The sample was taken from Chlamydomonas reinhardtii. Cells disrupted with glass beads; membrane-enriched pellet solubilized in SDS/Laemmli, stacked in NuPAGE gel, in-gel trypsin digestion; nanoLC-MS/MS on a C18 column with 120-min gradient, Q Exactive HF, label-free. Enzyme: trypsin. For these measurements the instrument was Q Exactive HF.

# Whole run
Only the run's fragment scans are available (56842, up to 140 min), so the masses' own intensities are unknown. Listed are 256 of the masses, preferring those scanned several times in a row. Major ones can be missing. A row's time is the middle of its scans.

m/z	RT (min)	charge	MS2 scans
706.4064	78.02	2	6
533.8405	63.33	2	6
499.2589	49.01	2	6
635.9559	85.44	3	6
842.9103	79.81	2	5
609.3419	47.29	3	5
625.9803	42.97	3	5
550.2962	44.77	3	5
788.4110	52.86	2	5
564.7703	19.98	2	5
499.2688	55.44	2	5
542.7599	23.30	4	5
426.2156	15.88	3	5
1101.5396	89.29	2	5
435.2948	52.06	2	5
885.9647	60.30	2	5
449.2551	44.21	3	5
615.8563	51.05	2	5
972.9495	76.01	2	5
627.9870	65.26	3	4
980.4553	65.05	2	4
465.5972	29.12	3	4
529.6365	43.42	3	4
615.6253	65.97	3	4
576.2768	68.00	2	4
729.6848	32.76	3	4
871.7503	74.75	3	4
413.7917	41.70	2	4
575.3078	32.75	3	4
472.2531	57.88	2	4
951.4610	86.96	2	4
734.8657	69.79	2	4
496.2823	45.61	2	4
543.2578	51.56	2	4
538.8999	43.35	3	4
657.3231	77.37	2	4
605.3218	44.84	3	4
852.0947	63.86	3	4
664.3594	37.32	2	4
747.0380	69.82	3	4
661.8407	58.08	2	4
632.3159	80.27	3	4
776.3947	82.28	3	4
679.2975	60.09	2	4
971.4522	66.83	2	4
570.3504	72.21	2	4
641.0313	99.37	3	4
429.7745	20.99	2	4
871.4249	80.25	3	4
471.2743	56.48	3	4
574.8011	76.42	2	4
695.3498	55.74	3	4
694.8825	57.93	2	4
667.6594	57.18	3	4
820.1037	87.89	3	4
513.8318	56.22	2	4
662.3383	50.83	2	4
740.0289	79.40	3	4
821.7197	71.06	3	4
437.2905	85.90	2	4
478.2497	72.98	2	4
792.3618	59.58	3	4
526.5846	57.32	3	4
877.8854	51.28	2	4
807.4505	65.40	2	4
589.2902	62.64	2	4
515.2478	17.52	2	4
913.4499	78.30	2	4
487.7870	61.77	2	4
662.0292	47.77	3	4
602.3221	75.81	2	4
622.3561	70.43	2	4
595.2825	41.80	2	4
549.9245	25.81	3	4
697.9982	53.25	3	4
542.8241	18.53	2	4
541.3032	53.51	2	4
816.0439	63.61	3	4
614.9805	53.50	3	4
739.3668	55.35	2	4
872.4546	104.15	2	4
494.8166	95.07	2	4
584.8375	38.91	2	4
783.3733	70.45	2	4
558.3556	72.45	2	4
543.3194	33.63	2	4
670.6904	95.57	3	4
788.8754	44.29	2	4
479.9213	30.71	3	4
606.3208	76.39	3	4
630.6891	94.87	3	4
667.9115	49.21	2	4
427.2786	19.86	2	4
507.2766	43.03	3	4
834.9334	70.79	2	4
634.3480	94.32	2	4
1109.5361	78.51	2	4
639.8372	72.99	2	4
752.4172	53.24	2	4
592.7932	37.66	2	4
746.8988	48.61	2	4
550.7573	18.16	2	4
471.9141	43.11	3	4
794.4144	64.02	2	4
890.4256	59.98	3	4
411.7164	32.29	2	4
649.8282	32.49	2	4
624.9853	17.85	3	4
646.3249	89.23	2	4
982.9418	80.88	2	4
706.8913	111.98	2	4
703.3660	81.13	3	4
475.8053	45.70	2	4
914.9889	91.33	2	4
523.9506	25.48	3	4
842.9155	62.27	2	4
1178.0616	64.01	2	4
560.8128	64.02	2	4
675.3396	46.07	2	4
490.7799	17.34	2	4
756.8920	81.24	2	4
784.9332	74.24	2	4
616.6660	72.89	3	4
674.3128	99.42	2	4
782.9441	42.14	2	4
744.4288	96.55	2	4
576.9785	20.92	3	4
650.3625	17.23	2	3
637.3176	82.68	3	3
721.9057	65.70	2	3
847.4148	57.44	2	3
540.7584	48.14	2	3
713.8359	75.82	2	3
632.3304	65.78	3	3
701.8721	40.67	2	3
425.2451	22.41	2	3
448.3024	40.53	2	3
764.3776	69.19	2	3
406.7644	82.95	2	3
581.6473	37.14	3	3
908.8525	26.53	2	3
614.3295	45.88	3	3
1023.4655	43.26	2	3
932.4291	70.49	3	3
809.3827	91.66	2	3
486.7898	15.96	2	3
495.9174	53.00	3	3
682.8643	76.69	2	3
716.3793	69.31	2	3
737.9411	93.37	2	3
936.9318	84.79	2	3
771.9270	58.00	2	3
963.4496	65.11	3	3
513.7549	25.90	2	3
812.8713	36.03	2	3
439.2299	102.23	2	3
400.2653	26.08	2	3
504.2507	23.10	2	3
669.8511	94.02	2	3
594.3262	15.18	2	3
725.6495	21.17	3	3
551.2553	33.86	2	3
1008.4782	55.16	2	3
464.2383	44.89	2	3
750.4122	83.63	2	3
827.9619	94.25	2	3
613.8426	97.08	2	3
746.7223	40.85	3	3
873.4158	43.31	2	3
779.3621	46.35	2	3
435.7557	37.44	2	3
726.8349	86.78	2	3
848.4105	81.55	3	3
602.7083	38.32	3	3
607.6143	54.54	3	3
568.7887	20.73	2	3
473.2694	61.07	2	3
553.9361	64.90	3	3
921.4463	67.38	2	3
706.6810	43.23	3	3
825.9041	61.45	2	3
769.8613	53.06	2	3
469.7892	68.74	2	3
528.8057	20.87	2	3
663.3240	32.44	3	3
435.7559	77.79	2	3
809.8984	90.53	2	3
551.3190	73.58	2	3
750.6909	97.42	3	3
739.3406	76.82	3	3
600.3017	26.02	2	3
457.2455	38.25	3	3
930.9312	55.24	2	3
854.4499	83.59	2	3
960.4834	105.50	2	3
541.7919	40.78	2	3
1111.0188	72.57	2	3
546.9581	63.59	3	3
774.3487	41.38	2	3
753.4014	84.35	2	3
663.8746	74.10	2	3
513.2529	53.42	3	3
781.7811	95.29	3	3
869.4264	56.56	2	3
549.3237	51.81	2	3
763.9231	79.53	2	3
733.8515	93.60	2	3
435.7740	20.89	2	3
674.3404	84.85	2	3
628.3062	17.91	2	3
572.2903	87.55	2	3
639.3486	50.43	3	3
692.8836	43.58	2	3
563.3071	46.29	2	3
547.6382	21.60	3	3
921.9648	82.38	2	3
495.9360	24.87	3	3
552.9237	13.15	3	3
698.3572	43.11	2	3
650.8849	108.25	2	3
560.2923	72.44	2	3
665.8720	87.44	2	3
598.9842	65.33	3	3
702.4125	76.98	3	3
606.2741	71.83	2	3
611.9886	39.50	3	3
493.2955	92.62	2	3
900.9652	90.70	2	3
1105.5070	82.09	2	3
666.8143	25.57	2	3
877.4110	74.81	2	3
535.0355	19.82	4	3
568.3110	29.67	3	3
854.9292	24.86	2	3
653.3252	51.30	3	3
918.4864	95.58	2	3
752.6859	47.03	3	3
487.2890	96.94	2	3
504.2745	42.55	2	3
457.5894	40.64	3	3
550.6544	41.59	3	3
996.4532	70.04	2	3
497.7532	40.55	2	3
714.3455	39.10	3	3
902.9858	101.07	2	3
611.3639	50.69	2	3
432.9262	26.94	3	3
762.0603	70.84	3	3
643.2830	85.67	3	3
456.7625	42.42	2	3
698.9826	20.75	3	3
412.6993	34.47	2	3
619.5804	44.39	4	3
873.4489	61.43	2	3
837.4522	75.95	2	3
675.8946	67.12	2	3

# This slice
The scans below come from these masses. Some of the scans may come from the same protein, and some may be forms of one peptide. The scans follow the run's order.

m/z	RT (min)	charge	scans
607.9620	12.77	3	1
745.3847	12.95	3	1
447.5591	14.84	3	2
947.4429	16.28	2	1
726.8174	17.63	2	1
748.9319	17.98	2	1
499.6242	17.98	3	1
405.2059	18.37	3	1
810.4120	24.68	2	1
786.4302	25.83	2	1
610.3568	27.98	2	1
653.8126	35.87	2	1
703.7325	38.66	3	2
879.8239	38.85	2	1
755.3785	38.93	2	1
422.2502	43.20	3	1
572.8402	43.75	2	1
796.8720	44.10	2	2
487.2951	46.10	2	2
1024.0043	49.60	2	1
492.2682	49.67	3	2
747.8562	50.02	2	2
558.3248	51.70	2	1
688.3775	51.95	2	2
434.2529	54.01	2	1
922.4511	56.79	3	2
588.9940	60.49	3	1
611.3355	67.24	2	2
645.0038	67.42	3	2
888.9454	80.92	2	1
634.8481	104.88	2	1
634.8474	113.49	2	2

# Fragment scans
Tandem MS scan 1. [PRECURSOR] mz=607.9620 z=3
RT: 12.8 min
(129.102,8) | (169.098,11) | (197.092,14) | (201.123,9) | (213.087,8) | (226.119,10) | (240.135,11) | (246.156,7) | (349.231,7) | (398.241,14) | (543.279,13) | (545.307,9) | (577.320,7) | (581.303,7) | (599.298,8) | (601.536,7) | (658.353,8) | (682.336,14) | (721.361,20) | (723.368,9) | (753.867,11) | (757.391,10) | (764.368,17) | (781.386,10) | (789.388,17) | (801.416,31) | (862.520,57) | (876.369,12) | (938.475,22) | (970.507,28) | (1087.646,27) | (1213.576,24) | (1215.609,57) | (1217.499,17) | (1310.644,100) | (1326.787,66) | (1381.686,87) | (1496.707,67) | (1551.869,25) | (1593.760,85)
Fragment ions: 246.156 is y2, 545.307 is y5, 757.391 is y7, 970.507 is y9, 543.279 is y10++, 1213.576 is y11, 1310.644 is y12, 1381.686 is y13, 1496.707 is y14, 1593.760 is y15, 682.336 is y13-H2O++, 201.123 is a2, 169.098 is internal AP, 213.087 is internal PD, 226.119 is internal PQ
Peptide call: EVPDAPQDGRPDAVEAR
Chance of being right: 99%
Source protein: Uncharacterized protein (CHLRE_13g584500v5, A8HUB6)

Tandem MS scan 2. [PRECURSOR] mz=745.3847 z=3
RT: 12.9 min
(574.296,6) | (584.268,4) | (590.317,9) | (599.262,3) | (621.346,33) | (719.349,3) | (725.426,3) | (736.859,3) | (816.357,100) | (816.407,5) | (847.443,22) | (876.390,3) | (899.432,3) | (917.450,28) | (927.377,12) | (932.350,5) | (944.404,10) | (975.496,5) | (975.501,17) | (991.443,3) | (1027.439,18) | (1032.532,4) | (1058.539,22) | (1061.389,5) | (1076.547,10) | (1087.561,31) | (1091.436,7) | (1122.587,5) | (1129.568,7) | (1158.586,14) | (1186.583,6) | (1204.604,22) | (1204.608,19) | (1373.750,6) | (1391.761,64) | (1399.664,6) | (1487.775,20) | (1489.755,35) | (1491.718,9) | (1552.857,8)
Fragment ions: 590.317 is y6, 719.349 is y7, 816.407 is y8, 917.450 is y9, 1087.561 is y11, 1158.586 is y12, 621.346 is b5, 847.443 is b7, 975.501 is b8, 1076.547 is b9, 574.296 is b10++, 1204.608 is b11, 1058.539 is b9-H2O, 1129.568 is b10-H2O, 1186.583 is b11-H2O, 584.268 is internal PEQTAG, 599.262 is internal PETAEA
Peptide call: VIRHDPEQTAGITPETAEAAK
Chance of being right: 99%
Source protein: Uncharacterized protein (CHLRE_10g418450v5, A0A2K3D902)

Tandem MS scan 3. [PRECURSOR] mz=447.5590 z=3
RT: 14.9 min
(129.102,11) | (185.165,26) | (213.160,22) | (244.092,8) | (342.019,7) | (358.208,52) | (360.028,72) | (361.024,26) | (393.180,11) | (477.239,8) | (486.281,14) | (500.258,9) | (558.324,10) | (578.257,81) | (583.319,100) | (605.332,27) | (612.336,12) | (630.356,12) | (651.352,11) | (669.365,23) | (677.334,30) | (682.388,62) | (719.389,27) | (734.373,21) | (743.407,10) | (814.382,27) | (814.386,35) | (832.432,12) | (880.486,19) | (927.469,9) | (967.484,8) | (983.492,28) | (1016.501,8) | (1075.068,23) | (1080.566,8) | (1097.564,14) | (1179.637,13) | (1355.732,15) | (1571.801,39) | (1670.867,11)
Fragment ions: 578.257 is y5, 677.334 is y6, 814.386 is y7, 927.469 is y8, 1097.564 is y10, 244.092 is b2, 129.102 is y1-H2O
Peptide call: DQVAIHVPC(cam)SSK
Chance of being right: 90%
Source protein: D-lactate dehydrogenase (cytochrome) (CHLRE_06g288700v5, A8J2E9)

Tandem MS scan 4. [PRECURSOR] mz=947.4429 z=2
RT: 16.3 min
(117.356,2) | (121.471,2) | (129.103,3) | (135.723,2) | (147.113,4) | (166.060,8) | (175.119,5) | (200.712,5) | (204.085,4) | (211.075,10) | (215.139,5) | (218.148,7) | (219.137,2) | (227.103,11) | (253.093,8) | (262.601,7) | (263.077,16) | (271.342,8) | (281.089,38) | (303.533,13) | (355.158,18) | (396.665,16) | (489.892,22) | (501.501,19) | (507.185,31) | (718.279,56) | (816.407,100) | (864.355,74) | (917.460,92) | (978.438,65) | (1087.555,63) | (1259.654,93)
Compared with scan 2, this peptide measures about 340.26 Da lighter. Shared peaks include scan 2's y8, y9 and y11. Moved by the same mass: that scan's b5 to 281.089 (b2 here), b7 to 507.185 (b4 here), b11 to 864.355 (b8 here).
Fragment ions: 147.113 is y1, 218.148 is y2, 816.407 is y8, 917.460 is y9, 1087.555 is y11, 1259.654 is y13, 166.060 is b1, 281.089 is b2, 507.185 is b4, 864.355 is b8, 129.103 is y1-H2O, 263.077 is b2-H2O, 718.279 is b6-H2O, 253.093 is a2, 215.139 is internal IT, 227.103 is internal PE
Peptide call: (fo)-HDPEQTAGITPETAEAAK
Chance of being right: 90%
Source protein: Uncharacterized protein (CHLRE_10g418450v5, A0A2K3D902)

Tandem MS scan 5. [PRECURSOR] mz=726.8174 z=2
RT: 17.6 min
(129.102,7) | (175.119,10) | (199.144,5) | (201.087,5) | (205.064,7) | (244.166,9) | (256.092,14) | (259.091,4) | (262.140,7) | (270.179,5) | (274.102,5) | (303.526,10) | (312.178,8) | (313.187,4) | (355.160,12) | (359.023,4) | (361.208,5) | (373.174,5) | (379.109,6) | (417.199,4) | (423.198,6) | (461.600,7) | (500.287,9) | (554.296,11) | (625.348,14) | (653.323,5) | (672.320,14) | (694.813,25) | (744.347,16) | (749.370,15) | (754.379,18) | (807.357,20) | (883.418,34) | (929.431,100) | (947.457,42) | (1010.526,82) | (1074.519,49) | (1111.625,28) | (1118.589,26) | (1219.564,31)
Fragment ions: 175.119 is y1, 312.178 is y2, 554.296 is y4, 625.348 is y5, 754.379 is y6, 883.418 is y7
Peptide call: (pyro)-QEAEEEEALEHR
Chance of being right: 90%
Source protein: Uncharacterized protein (CHLRE_17g747447v5, A0A2K3CS73)

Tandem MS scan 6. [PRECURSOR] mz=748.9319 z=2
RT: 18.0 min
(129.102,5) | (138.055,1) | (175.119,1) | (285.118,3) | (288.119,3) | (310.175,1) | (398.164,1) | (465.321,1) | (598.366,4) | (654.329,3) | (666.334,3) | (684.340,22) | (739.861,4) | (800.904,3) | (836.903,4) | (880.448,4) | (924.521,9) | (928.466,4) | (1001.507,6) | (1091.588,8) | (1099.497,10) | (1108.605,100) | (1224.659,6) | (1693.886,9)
Fragment ions: 175.119 is y1, 598.366 is y5, 924.521 is y9, 1108.605 is y11, 1091.588 is y11-NH3
Peptide call: FLKPSPAASPIVNR
Chance of being right: 90%
Source protein: D-lactate dehydrogenase (cytochrome) (CHLRE_06g288700v5, A8J2E9)

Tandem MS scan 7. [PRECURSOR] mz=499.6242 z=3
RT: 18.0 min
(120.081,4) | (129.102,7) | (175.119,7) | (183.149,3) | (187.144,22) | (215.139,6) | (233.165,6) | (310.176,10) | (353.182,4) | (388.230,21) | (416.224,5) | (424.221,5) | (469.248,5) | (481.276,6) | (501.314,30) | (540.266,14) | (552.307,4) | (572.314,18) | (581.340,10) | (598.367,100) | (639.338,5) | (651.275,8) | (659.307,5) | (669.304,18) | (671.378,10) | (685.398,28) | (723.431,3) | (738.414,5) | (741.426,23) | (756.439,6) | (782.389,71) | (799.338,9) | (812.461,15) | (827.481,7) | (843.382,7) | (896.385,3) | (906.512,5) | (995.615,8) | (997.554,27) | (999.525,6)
Fragment ions: 175.119 is y1, 388.230 is y3, 501.314 is y4, 598.367 is y5, 685.398 is y6, 756.439 is y7, 741.426 is b7, 812.461 is b8, 581.340 is y5-NH3, 906.512 is y9-H2O, 233.165 is a2, 353.182 is internal PSPA, 424.221 is internal PSPAA, 120.081 is Imm-F
Peptide call: FLKPSPAASPIVNR
Chance of being right: 99%
Source protein: D-lactate dehydrogenase (cytochrome) (CHLRE_06g288700v5, A8J2E9)

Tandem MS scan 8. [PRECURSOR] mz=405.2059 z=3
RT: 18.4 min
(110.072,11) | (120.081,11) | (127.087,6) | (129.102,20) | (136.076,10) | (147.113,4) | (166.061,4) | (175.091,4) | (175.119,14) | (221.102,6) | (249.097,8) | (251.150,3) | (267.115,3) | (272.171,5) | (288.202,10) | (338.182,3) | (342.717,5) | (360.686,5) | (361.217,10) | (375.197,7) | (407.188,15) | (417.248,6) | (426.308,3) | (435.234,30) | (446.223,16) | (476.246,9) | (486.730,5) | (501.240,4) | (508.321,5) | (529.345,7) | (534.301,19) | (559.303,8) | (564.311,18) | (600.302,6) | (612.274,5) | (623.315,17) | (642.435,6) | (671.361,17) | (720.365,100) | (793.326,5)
Fragment ions: 175.119 is y1, 361.217 is y3, 476.246 is y4, 623.315 is y5, 720.365 is y6, 360.686 is y6++, 175.091 is a2, 120.081 is Imm-F, 136.076 is Imm-Y
Peptide call: AMYKPFDSVR
Chance of being right: 99%
Source protein: Putative NADH:ubiquinone oxidoreductase 39 kDa subunit (CHLRE_10g434450v5, Q6V506)
Probably mixed in: KAIIIHVPYR/3 at m/z 403.92, with 338.182 is y2, 426.308 is b4, 435.234 is y3, 534.301 is y4, 671.361 is y5

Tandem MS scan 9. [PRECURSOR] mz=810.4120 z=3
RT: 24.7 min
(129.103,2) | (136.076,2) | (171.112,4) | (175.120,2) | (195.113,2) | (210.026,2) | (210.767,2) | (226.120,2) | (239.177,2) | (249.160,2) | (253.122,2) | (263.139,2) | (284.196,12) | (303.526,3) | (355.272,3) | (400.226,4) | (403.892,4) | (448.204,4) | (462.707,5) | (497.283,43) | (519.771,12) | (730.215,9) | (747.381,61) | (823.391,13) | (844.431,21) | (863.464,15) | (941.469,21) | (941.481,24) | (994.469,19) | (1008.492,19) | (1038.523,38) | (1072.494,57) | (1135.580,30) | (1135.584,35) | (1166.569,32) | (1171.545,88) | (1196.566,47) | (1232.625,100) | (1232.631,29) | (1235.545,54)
Fragment ions: 175.120 is y1, 747.381 is y9, 844.431 is y10, 941.481 is y11, 1038.523 is y12, 519.771 is y12++, 1135.584 is y13, 1232.631 is y14, 994.469 is b11-H2O
Peptide call: GDGHTVTSVSALAPPPPPAASSGAGAR picked at isotope +1
Chance of being right: 90%
Source protein: Uncharacterized protein (CHLRE_10g461350v5, A0A2K3DBW7)

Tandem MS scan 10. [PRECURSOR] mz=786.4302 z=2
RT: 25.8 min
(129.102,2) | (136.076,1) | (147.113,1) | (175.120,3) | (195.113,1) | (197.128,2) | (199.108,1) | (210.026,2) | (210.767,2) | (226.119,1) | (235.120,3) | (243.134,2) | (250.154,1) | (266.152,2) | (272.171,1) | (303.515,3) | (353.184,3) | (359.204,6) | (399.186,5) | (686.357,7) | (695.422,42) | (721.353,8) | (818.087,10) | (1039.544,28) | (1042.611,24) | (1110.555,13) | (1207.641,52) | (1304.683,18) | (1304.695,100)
Fragment ions: 175.120 is y1, 272.171 is y2, 1039.544 is y11, 1207.641 is y13, 1304.695 is y14, 197.128 is b2, 250.154 is b3-H2O, 195.113 is internal PP
Peptide call: VPAPPAPAAAEASGIPR
Chance of being right: 90%
Source protein: D-lactate dehydrogenase (cytochrome) (CHLRE_06g288700v5, A8J2E9)

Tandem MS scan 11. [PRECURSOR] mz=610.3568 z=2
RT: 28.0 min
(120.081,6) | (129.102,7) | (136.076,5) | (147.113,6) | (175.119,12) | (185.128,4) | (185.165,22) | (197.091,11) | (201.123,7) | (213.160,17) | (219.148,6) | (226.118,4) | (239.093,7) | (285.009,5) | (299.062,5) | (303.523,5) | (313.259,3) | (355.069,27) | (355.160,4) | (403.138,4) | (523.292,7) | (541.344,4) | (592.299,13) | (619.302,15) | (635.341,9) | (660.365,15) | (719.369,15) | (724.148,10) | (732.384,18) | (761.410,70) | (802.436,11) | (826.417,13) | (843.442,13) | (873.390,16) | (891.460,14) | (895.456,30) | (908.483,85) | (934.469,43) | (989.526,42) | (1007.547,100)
Fragment ions: 147.113 is y1, 660.365 is y6, 761.410 is y7, 908.483 is y8, 1007.547 is y9, 213.160 is b2, 802.436 is b7, 129.102 is y1-H2O, 891.460 is y8-NH3, 989.526 is y9-H2O, 185.165 is a2, 120.081 is Imm-F
Peptide call: IVVFTNQGTIK
Chance of being right: 99%
Source protein: Crossover junction endonuclease MUS81-like HHH domain-containing protein (CHLRE_09g388726v5, A0A2K3DDZ0)

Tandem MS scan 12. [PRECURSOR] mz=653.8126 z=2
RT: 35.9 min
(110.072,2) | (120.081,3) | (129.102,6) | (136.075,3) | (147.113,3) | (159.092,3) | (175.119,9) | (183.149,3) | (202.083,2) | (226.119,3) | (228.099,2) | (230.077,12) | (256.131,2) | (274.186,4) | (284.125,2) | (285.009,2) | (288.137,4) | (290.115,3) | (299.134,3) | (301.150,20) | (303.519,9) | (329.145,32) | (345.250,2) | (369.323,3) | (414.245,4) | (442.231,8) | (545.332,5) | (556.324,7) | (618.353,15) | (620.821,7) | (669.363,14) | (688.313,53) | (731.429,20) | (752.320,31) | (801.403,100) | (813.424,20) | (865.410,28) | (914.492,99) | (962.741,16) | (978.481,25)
Fragment ions: 175.119 is y1, 752.320 is y6, 865.410 is y7, 978.481 is y8, 230.077 is b2, 329.145 is b3, 442.231 is b4, 669.363 is b6, 414.245 is y4-CH4SO, 801.403 is y7-CH4SO, 914.492 is y8-CH4SO, 202.083 is a2, 301.150 is a3
Peptide call: (fo)-SNVIINC(cam)VGM(ox)R
Chance of being right: 90%
Source protein: Putative NADH:ubiquinone oxidoreductase 39 kDa subunit (CHLRE_10g434450v5, Q6V506)

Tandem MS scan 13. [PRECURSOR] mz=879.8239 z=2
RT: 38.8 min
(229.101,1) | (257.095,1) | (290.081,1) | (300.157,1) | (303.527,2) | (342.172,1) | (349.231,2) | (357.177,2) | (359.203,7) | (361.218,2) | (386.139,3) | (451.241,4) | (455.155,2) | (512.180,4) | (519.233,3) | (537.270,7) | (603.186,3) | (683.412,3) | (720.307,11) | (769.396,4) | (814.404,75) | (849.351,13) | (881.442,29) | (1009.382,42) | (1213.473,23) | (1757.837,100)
Fragment ions: 359.203 is y3, 519.233 is y4, 720.307 is y6, 849.351 is y7, 1009.382 is y8, 1213.473 is y10, 257.095 is b2, 386.139 is b3, 603.186 is b5, 229.101 is a2
Peptide call: C(pyrocam)IEC(cam)GFC(cam)ESNC(cam)PSR
Chance of being right: 75%
Source protein: D-lactate dehydrogenase (cytochrome) (CHLRE_06g288700v5, A8J2E9), if the peptide is right

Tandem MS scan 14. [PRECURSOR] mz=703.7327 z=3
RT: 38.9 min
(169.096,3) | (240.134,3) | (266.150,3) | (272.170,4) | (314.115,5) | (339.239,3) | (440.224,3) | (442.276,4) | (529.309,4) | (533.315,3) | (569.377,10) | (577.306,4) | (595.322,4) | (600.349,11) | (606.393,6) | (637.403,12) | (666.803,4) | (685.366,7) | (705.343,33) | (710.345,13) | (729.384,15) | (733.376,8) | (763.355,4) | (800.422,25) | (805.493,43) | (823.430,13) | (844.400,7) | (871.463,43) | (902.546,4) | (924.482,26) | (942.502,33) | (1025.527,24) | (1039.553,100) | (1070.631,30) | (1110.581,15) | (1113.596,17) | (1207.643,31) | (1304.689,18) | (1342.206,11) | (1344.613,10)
Against scan 10, the neutral mass is about 537.33 Da heavier. The peaks in common include scan 10's y2, y11, y13 and y14.
Fragment ions: 272.170 is y2, 442.276 is y4, 529.309 is y5, 600.349 is y6, 729.384 is y7, 800.422 is y8, 871.463 is y9, 942.502 is y10, 1039.553 is y11, 1110.581 is y12, 1207.643 is y13, 1304.689 is y14, 637.403 is b7, 805.493 is b9, 902.546 is b10, 1070.631 is b12, 924.482 is y10-H2O, 595.322 is y13-H2O++, 169.096 is internal AP, 240.134 is internal AAP, 266.150 is internal PAP, 339.239 is internal PLK, 606.393 is internal PLKVPA
Peptide call: GAAPLKVPAPPAPAAAEASGIPR
Chance of being right: 99%
Source protein: D-lactate dehydrogenase (cytochrome) (CHLRE_06g288700v5, A8J2E9)

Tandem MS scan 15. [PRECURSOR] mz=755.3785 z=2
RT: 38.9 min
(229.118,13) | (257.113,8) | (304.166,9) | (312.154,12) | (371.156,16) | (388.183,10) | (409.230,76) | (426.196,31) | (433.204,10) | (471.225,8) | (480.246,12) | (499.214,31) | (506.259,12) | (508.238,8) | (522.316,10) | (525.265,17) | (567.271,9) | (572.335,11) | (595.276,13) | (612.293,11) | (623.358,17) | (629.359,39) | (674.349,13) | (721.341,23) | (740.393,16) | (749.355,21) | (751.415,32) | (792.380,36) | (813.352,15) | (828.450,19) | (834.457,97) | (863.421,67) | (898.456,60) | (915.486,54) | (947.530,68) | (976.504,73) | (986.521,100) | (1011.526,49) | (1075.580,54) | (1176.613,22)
Fragment ions: 409.230 is y3, 522.316 is y4, 623.358 is y5, 751.415 is y6, 898.456 is y7, 257.113 is b2, 371.156 is b3, 499.214 is b4, 612.293 is b5, 834.457 is y7-CH4SO, 595.276 is b5-NH3, 229.118 is a2
Peptide call: (fo)-DINQIM(ox)QTLPHR
Chance of being right: 30%
Source protein: 3-hydroxyacyl-[acyl-carrier-protein] dehydratase (CHLRE_03g208050v5, A0A2K3DYV4), if the peptide is right

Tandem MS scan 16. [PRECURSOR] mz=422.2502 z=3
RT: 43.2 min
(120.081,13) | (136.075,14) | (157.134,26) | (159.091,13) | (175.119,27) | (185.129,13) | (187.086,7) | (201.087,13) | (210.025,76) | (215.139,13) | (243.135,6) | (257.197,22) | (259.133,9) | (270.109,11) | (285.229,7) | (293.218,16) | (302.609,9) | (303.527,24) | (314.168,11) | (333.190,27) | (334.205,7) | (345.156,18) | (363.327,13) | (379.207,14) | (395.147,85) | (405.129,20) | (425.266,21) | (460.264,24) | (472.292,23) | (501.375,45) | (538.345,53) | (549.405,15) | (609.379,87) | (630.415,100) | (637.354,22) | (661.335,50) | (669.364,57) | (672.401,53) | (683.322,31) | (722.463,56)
Fragment ions: 175.119 is y1, 425.266 is y3, 538.345 is y4, 609.379 is y5, 722.463 is y6, 185.129 is b2, 157.134 is a2, 314.168 is internal LAE
Peptide call: ALAESALAIIHR
Chance of being right: 99%
Source protein: Acyl-CoA dehydrogenase (CHLRE_16g675850v5, A0A2K3CVE5)

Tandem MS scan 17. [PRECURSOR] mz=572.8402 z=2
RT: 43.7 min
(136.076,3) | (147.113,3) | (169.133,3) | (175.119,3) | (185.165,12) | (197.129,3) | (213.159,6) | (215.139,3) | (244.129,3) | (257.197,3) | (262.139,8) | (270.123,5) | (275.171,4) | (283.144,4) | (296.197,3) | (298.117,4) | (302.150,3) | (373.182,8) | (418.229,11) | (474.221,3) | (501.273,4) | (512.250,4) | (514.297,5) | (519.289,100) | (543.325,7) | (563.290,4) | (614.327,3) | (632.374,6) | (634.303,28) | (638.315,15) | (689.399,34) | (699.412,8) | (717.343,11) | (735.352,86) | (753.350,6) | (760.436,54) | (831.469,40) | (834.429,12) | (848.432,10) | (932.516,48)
Fragment ions: 147.113 is y1, 275.171 is y3, 519.289 is y5, 632.374 is y6, 689.399 is y7, 760.436 is y8, 831.469 is y9, 932.516 is y10, 213.159 is b2, 514.297 is y11-H2O++, 296.197 is b3-H2O, 185.165 is a2, 197.129 is internal LT-H2O, 215.139 is internal LT, 244.129 is internal TAA, 302.150 is internal PFG
Peptide call: VLTAAGLPFGAK
Chance of being right: 99%
Source protein: D-lactate dehydrogenase (cytochrome) (CHLRE_06g288700v5, A8J2E9)

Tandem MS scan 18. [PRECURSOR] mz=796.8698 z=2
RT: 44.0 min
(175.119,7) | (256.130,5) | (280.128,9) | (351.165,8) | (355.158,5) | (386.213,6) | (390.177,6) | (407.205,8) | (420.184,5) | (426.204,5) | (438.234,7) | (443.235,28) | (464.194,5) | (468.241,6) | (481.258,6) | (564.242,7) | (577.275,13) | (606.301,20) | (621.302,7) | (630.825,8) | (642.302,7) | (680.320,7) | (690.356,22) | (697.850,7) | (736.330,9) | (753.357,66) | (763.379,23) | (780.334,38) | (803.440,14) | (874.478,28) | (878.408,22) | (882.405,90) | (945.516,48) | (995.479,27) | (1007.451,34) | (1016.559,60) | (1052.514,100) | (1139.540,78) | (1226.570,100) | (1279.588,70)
Fragment ions: 175.119 is y1, 464.194 is y3, 577.275 is y4, 690.356 is y5, 803.440 is y6, 874.478 is y7, 945.516 is y8, 1016.559 is y9, 630.825 is y11++
Peptide call: GC(cam)DPM(ox)AAALLIEC(cam)R
Chance of being right: 90%
Source protein: D-lactate dehydrogenase (cytochrome) (CHLRE_06g288700v5, A8J2E9)
Probably mixed in: QAPASSGIEFYGPNR/2 at m/z 797.38, with 386.213 is y3, 443.235 is y4, 606.301 is y5, 882.405 is y7, 1052.514 is y9, 1139.540 is y10, 1226.570 is y11

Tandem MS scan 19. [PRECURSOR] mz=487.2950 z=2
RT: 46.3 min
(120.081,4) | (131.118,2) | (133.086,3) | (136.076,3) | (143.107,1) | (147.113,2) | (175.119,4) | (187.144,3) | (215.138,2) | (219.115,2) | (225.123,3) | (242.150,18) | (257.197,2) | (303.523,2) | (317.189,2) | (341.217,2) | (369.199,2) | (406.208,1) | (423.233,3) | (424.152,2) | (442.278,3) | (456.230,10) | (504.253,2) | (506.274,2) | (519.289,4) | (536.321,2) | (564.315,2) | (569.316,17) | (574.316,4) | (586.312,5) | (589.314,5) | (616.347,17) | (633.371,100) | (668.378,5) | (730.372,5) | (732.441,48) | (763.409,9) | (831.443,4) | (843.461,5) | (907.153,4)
Fragment ions: 175.119 is y1, 423.233 is y3, 536.321 is y4, 633.371 is y5, 317.189 is y5++, 732.441 is y6, 242.150 is b2, 341.217 is b3, 406.208 is y3-NH3, 519.289 is y4-NH3, 616.347 is y5-NH3, 843.461 is y7-NH3, 225.123 is b2-NH3, 187.144 is internal IT-CO, 215.138 is internal IT, 120.081 is Imm-F
Peptide call: LQVPITFR
Chance of being right: 99%
Source protein: D-lactate dehydrogenase (cytochrome) (CHLRE_06g288700v5, A8J2E9)

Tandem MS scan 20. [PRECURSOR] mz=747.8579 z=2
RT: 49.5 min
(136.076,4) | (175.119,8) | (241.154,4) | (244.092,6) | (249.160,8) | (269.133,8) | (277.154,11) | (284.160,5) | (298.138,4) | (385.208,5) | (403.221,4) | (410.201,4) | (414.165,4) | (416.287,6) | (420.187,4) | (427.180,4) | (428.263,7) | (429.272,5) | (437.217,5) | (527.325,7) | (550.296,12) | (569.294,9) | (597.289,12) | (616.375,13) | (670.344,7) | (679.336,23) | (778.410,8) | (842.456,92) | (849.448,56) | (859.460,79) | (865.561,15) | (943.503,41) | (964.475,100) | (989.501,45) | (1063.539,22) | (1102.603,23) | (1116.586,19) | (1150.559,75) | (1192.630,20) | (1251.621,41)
Fragment ions: 175.119 is y1, 437.217 is y3, 550.296 is y4, 679.336 is y5, 778.410 is y6, 849.448 is y7, 964.475 is y8, 1063.539 is y9, 1150.559 is y10, 1251.621 is y11, 244.092 is b2, 420.187 is y3-NH3, 414.165 is b4-H2O, 385.208 is internal VDAV
Peptide call: NETSVDAVELFDR
Chance of being right: 99%
Source protein: D-lactate dehydrogenase (cytochrome) (CHLRE_06g288700v5, A8J2E9)

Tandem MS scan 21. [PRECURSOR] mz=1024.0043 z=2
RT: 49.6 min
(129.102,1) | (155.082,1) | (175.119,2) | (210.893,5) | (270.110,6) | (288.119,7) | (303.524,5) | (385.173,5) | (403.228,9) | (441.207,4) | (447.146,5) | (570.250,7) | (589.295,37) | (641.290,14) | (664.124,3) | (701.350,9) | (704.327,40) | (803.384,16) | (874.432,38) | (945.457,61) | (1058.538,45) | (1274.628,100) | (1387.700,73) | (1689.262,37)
Fragment ions: no assignments
Peptide call: no reliable match

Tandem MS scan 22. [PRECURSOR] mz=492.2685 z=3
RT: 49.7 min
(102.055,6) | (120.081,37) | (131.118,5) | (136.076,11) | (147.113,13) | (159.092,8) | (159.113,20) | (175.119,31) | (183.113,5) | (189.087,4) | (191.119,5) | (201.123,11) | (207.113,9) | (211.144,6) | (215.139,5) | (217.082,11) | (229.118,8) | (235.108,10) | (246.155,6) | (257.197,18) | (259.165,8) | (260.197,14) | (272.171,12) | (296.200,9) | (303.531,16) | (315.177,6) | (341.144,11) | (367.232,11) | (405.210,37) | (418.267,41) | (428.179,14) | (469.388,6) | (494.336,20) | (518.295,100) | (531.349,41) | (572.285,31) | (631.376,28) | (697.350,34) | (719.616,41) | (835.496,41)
Fragment ions: 175.119 is y1, 405.210 is y3, 518.295 is y4, 631.376 is y5, 229.118 is b2, 697.350 is b6, 201.123 is a2, 341.144 is internal PEN, 102.055 is Imm-E, 120.081 is Imm-F
Peptide call: DLKPENFLLTER
Chance of being right: 99%
Source protein: Calcium-dependent protein kinase (CHLRE_19g750597v5, A0A2K3CND8)

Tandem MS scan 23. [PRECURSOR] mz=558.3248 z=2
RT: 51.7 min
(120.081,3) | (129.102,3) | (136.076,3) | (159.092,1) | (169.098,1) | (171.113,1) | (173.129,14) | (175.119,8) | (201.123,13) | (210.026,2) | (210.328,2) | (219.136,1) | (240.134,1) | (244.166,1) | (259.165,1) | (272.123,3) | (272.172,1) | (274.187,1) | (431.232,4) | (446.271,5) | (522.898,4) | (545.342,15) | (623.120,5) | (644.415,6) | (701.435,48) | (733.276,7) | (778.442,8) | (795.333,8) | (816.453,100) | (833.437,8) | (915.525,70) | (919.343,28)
Fragment ions: 175.119 is y1, 446.271 is y4, 545.342 is y5, 644.415 is y6, 701.435 is y7, 816.453 is y8, 915.525 is y9, 201.123 is b2, 173.129 is a2, 272.123 is internal VDG
Peptide call: SLVDGVVSLAR
Chance of being right: 99%
Source protein: D-lactate dehydrogenase (cytochrome) (CHLRE_06g288700v5, A8J2E9)

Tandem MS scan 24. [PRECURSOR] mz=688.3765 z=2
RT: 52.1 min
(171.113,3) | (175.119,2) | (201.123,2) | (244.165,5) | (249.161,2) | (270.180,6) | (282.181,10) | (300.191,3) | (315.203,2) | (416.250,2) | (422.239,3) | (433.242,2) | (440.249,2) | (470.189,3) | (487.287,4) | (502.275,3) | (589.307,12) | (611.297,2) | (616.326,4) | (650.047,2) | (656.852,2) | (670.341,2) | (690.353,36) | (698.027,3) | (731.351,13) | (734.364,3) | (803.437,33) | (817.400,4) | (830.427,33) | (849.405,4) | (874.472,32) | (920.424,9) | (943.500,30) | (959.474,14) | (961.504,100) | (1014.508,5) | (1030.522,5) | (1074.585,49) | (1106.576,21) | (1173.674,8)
Fragment ions: 244.165 is y2, 315.203 is y3, 416.250 is y4, 487.287 is y5, 616.326 is y6, 731.351 is y7, 830.427 is y8, 943.500 is y9, 1106.576 is y10, 171.113 is b2, 270.180 is b3, 433.242 is b4
Peptide call: GLVYLVDEATAPK
Chance of being right: 99%
Source protein: D-lactate dehydrogenase (cytochrome) (CHLRE_06g288700v5, A8J2E9)

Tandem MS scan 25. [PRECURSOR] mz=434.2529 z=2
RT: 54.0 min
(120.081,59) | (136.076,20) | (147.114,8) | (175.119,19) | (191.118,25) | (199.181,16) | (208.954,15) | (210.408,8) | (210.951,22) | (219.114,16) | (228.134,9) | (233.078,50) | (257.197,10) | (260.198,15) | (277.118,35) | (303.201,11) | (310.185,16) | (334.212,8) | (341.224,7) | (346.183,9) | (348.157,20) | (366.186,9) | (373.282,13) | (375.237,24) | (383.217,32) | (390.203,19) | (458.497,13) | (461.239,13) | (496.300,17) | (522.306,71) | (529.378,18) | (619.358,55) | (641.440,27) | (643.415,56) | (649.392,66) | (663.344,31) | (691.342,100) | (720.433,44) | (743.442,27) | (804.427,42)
Fragment ions: 147.114 is y1, 260.198 is y2, 373.282 is y3, 649.392 is y5, 720.433 is y6, 219.114 is b2, 366.186 is b3, 191.118 is a2, 348.157 is internal AFE, 390.203 is internal FEI, 461.239 is internal AFEI, 120.081 is Imm-F
Peptide call: FAFEIIK
Chance of being right: 99%
Source protein: Serine/threonine-protein phosphatase 5 (CHLRE_07g326800v5, A8IHM8)
Probably mixed in: YRELELIHAR/3 at m/z 433.91, with 175.119 is y1, 383.217 is y3, 496.300 is y4, 691.342 is b5, 804.427 is b6

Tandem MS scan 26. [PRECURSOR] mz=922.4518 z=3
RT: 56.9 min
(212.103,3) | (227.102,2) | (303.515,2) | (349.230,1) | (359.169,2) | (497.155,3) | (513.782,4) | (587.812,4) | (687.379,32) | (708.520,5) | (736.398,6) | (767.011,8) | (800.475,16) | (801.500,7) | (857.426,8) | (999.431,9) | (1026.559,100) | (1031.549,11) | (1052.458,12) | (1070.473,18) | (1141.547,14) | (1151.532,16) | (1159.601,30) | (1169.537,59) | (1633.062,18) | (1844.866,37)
Fragment ions: 687.379 is y6, 1026.559 is y9, 513.782 is y9++, 999.431 is b10, 1070.473 is b11, 1169.537 is b12, 1052.458 is b11-H2O, 1151.532 is b12-H2O, 1141.547 is a12, 212.103 is internal PN, 227.102 is internal PE, 359.169 is internal PNF
Peptide call: EVVSTSGHSDAVPDPNFPELPLSTNR
Chance of being right: 60%
Source protein: Uncharacterized protein (CHLRE_03g148000v5, A0A2K3DVJ8), if the peptide is right

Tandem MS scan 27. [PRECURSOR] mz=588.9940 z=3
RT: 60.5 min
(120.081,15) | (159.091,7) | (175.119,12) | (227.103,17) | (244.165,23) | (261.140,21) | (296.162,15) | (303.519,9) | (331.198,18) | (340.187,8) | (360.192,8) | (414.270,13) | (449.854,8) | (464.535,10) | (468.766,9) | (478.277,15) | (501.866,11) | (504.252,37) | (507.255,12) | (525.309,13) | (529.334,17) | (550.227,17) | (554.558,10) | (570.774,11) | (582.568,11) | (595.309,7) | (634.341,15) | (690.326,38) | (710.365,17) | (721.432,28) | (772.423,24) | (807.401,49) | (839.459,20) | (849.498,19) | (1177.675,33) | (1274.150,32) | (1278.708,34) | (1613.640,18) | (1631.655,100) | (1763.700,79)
Fragment ions: 244.165 is y2, 721.432 is y6, 849.498 is y7, 525.309 is y9++, 1177.675 is y11, 1278.708 is y12, 120.081 is Imm-F
Peptide call: FPELTGASLQHLNLPK
Chance of being right: 90%
Source protein: D-lactate dehydrogenase (cytochrome) (CHLRE_06g288700v5, A8J2E9)

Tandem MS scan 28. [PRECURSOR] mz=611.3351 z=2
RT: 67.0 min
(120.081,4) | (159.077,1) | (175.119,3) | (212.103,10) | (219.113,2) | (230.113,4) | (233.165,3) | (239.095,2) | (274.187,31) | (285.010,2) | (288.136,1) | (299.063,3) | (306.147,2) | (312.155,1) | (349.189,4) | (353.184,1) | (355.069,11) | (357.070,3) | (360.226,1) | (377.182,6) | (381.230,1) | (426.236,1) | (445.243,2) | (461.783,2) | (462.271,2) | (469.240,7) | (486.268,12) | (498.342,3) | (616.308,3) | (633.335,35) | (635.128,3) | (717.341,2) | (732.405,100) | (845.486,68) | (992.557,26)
Fragment ions: 175.119 is y1, 274.187 is y2, 486.268 is y4, 633.335 is y5, 732.405 is y6, 845.486 is y7, 992.557 is y8, 159.077 is b2, 230.113 is b3, 377.182 is b4, 469.240 is y4-NH3, 616.308 is y5-NH3, 212.103 is b3-H2O, 349.189 is a4, 219.113 is internal AF, 288.136 is internal SAF-H2O, 306.147 is internal SAF, 312.155 is internal PDV, 360.226 is internal FIV, 120.081 is Imm-F
Peptide call: ASAFIVFPDVR
Chance of being right: 99%
Source protein: D-lactate dehydrogenase (cytochrome) (CHLRE_06g288700v5, A8J2E9)

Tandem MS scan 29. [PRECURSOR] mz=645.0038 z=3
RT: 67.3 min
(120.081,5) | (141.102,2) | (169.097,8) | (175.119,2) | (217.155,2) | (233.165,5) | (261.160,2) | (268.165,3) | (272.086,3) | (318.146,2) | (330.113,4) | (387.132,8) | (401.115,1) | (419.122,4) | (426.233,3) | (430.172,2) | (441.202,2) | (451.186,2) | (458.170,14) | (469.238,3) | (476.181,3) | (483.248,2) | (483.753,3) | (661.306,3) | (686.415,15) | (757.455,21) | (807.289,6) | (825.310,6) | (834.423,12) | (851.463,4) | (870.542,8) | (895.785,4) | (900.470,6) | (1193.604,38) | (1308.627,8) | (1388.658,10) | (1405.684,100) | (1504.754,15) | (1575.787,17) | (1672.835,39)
Fragment ions: 175.119 is y1, 851.463 is y6, 426.233 is y6++, 483.248 is y7++, 1193.604 is y9, 1405.684 is y11, 1504.754 is y12, 1575.787 is y13, 1672.835 is y14, 261.160 is b2, 1308.627 is b12, 834.423 is y6-NH3, 1388.658 is y11-NH3, 233.165 is a2, 141.102 is internal PA-CO, 169.097 is internal PA, 268.165 is internal PAV, 120.081 is Imm-F, 483.753 is y7++ isotope
Peptide call: IFPAVPDVENPEFFRR
Chance of being right: 99%
Source protein: Magnesium-protoporphyrin IX monomethyl ester [oxidative] cyclase 2, chloroplastic (CTH1, Q9AR22)

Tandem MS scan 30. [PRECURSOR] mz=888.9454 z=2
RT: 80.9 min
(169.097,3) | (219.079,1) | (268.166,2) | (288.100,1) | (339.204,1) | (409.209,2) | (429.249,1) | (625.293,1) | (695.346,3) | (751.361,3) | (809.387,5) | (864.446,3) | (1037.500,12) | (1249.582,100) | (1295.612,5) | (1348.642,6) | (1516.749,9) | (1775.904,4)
Compared with scan 29, the neutral mass is about 156.11 Da lighter. Shifted by that mass: that scan's y6 to 695.346 (y5 here), y9 to 1037.500 (y8 here), y11 to 1249.582 (y10 here), y12 to 1348.642 (y11 here), y14 to 1516.749 (y13 here).
Fragment ions: 695.346 is y5, 809.387 is y6, 1037.500 is y8, 1249.582 is y10, 625.293 is y10++, 1348.642 is y11, 1516.749 is y13, 429.249 is b4, 169.097 is internal PA, 268.166 is internal PAV
Peptide call: IFPAVPDVENPEFFR
Chance of being right: 90%
Source protein: Magnesium-protoporphyrin IX monomethyl ester [oxidative] cyclase 2, chloroplastic (CTH1, Q9AR22)

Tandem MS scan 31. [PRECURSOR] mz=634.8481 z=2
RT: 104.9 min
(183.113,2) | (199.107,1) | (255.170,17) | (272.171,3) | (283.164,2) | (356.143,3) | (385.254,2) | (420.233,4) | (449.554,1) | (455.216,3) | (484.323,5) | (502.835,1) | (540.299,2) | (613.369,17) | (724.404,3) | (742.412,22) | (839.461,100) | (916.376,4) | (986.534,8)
Fragment ions: no assignments
Peptide call: unassigned

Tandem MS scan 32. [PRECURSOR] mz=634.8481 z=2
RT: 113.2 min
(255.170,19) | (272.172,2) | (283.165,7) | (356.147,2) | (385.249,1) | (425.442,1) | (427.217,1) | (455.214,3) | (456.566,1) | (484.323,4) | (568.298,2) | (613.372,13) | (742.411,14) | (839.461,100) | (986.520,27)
Fragment ions: 742.411 is y6, 839.461 is y7, 455.214 is internal PIDE
Peptide call: LTSGAPIPIDER
Chance of being right: 35%
Source protein: Uncharacterized protein (CHLRE_08g375000v5, A0A2K3DHM7), if the peptide is right

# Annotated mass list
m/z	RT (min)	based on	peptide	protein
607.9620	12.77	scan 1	EVPDAPQDGRPDAVEAR	Uncharacterized protein (A8HUB6)
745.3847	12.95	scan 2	VIRHDPEQTAGITPETAEAAK	Uncharacterized protein (A0A2K3D902)
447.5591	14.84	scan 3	DQVAIHVPC(cam)SSK	D-lactate dehydrogenase (cytochrome) (A8J2E9)
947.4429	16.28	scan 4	(fo)-HDPEQTAGITPETAEAAK	Uncharacterized protein (A0A2K3D902)
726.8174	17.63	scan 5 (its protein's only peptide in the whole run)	(pyro)-QEAEEEEALEHR	Uncharacterized protein (A0A2K3CS73) (rests on one peptide)
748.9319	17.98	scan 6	FLKPSPAASPIVNR	D-lactate dehydrogenase (cytochrome) (A8J2E9)
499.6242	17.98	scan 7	FLKPSPAASPIVNR	D-lactate dehydrogenase (cytochrome) (A8J2E9)
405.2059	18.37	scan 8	AMYKPFDSVR	Putative NADH:ubiquinone oxidoreductase 39 kDa subunit (Q6V506)
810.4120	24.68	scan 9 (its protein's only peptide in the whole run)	GDGHTVTSVSALAPPPPPAASSGAGAR picked at isotope +1	Uncharacterized protein (A0A2K3DBW7) (rests on one peptide)
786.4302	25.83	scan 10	VPAPPAPAAAEASGIPR	D-lactate dehydrogenase (cytochrome) (A8J2E9)
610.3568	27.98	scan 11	IVVFTNQGTIK	Crossover junction endonuclease MUS81-like HHH domain-containing protein (A0A2K3DDZ0)
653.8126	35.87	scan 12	(fo)-SNVIINC(cam)VGM(ox)R	Putative NADH:ubiquinone oxidoreductase 39 kDa subunit (Q6V506)
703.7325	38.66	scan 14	GAAPLKVPAPPAPAAAEASGIPR	D-lactate dehydrogenase (cytochrome) (A8J2E9)
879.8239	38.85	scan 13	C(pyrocam)IEC(cam)GFC(cam)ESNC(cam)PSR (uncertain)	D-lactate dehydrogenase (cytochrome) (A8J2E9), if the peptide is right
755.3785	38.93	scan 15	(fo)-DINQIM(ox)QTLPHR (only a guess)	3-hydroxyacyl-[acyl-carrier-protein] dehydratase (A0A2K3DYV4), if the peptide is right
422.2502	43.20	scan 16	ALAESALAIIHR	Acyl-CoA dehydrogenase (A0A2K3CVE5)
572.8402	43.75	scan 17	VLTAAGLPFGAK	D-lactate dehydrogenase (cytochrome) (A8J2E9)
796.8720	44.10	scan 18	GC(cam)DPM(ox)AAALLIEC(cam)R	D-lactate dehydrogenase (cytochrome) (A8J2E9)
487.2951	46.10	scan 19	LQVPITFR	D-lactate dehydrogenase (cytochrome) (A8J2E9)
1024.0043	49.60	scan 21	unknown	-
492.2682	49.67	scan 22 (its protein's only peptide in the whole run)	DLKPENFLLTER	Calcium-dependent protein kinase (A0A2K3CND8) (rests on one peptide)
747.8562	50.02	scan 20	NETSVDAVELFDR	D-lactate dehydrogenase (cytochrome) (A8J2E9)
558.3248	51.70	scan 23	SLVDGVVSLAR	D-lactate dehydrogenase (cytochrome) (A8J2E9)
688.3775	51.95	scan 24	GLVYLVDEATAPK	D-lactate dehydrogenase (cytochrome) (A8J2E9)
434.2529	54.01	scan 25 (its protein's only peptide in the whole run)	FAFEIIK	Serine/threonine-protein phosphatase 5 (A8IHM8) (rests on one peptide)
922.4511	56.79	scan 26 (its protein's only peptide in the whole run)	EVVSTSGHSDAVPDPNFPELPLSTNR (uncertain)	Uncharacterized protein (A0A2K3DVJ8), if the peptide is right (rests on one peptide)
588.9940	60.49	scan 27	FPELTGASLQHLNLPK	D-lactate dehydrogenase (cytochrome) (A8J2E9)
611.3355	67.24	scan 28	ASAFIVFPDVR	D-lactate dehydrogenase (cytochrome) (A8J2E9)
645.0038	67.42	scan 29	IFPAVPDVENPEFFRR	CTH1
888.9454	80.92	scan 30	IFPAVPDVENPEFFR	CTH1
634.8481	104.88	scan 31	unknown	-
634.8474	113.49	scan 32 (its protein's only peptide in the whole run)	LTSGAPIPIDER (only a guess)	Uncharacterized protein (A0A2K3DHM7), if the peptide is right (rests on one peptide)

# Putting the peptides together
- Scans 2 and 4: 2 peptides of Uncharacterized protein (CHLRE_10g418450v5, A0A2K3D902). These scans cover residues 32-52 of its 82 residues.
- Scans 3, 6, 7, 10, 14, 17, 18, 19, 20, 23, 24, 27 and 28: 12 peptides of D-lactate dehydrogenase (cytochrome) (CHLRE_06g288700v5, A8J2E9). These scans cover residues 168-175, 308-318, 388-398, 409-421, 442-455, 472-483, 659-672, 831-853, 985-996, 1033-1048 and 1074-1086 of its 1095 residues. Scan 13 may belong here too.
- Scans 8 and 12: 2 peptides of Putative NADH:ubiquinone oxidoreductase 39 kDa subunit (CHLRE_10g434450v5, Q6V506). These scans cover residues 124-134 and 303-312 of its 397 residues.
- Scans 29 and 30: 2 peptides of Magnesium-protoporphyrin IX monomethyl ester [oxidative] cyclase 2, chloroplastic (CTH1, Q9AR22). These scans cover residues 328-343 of its 407 residues.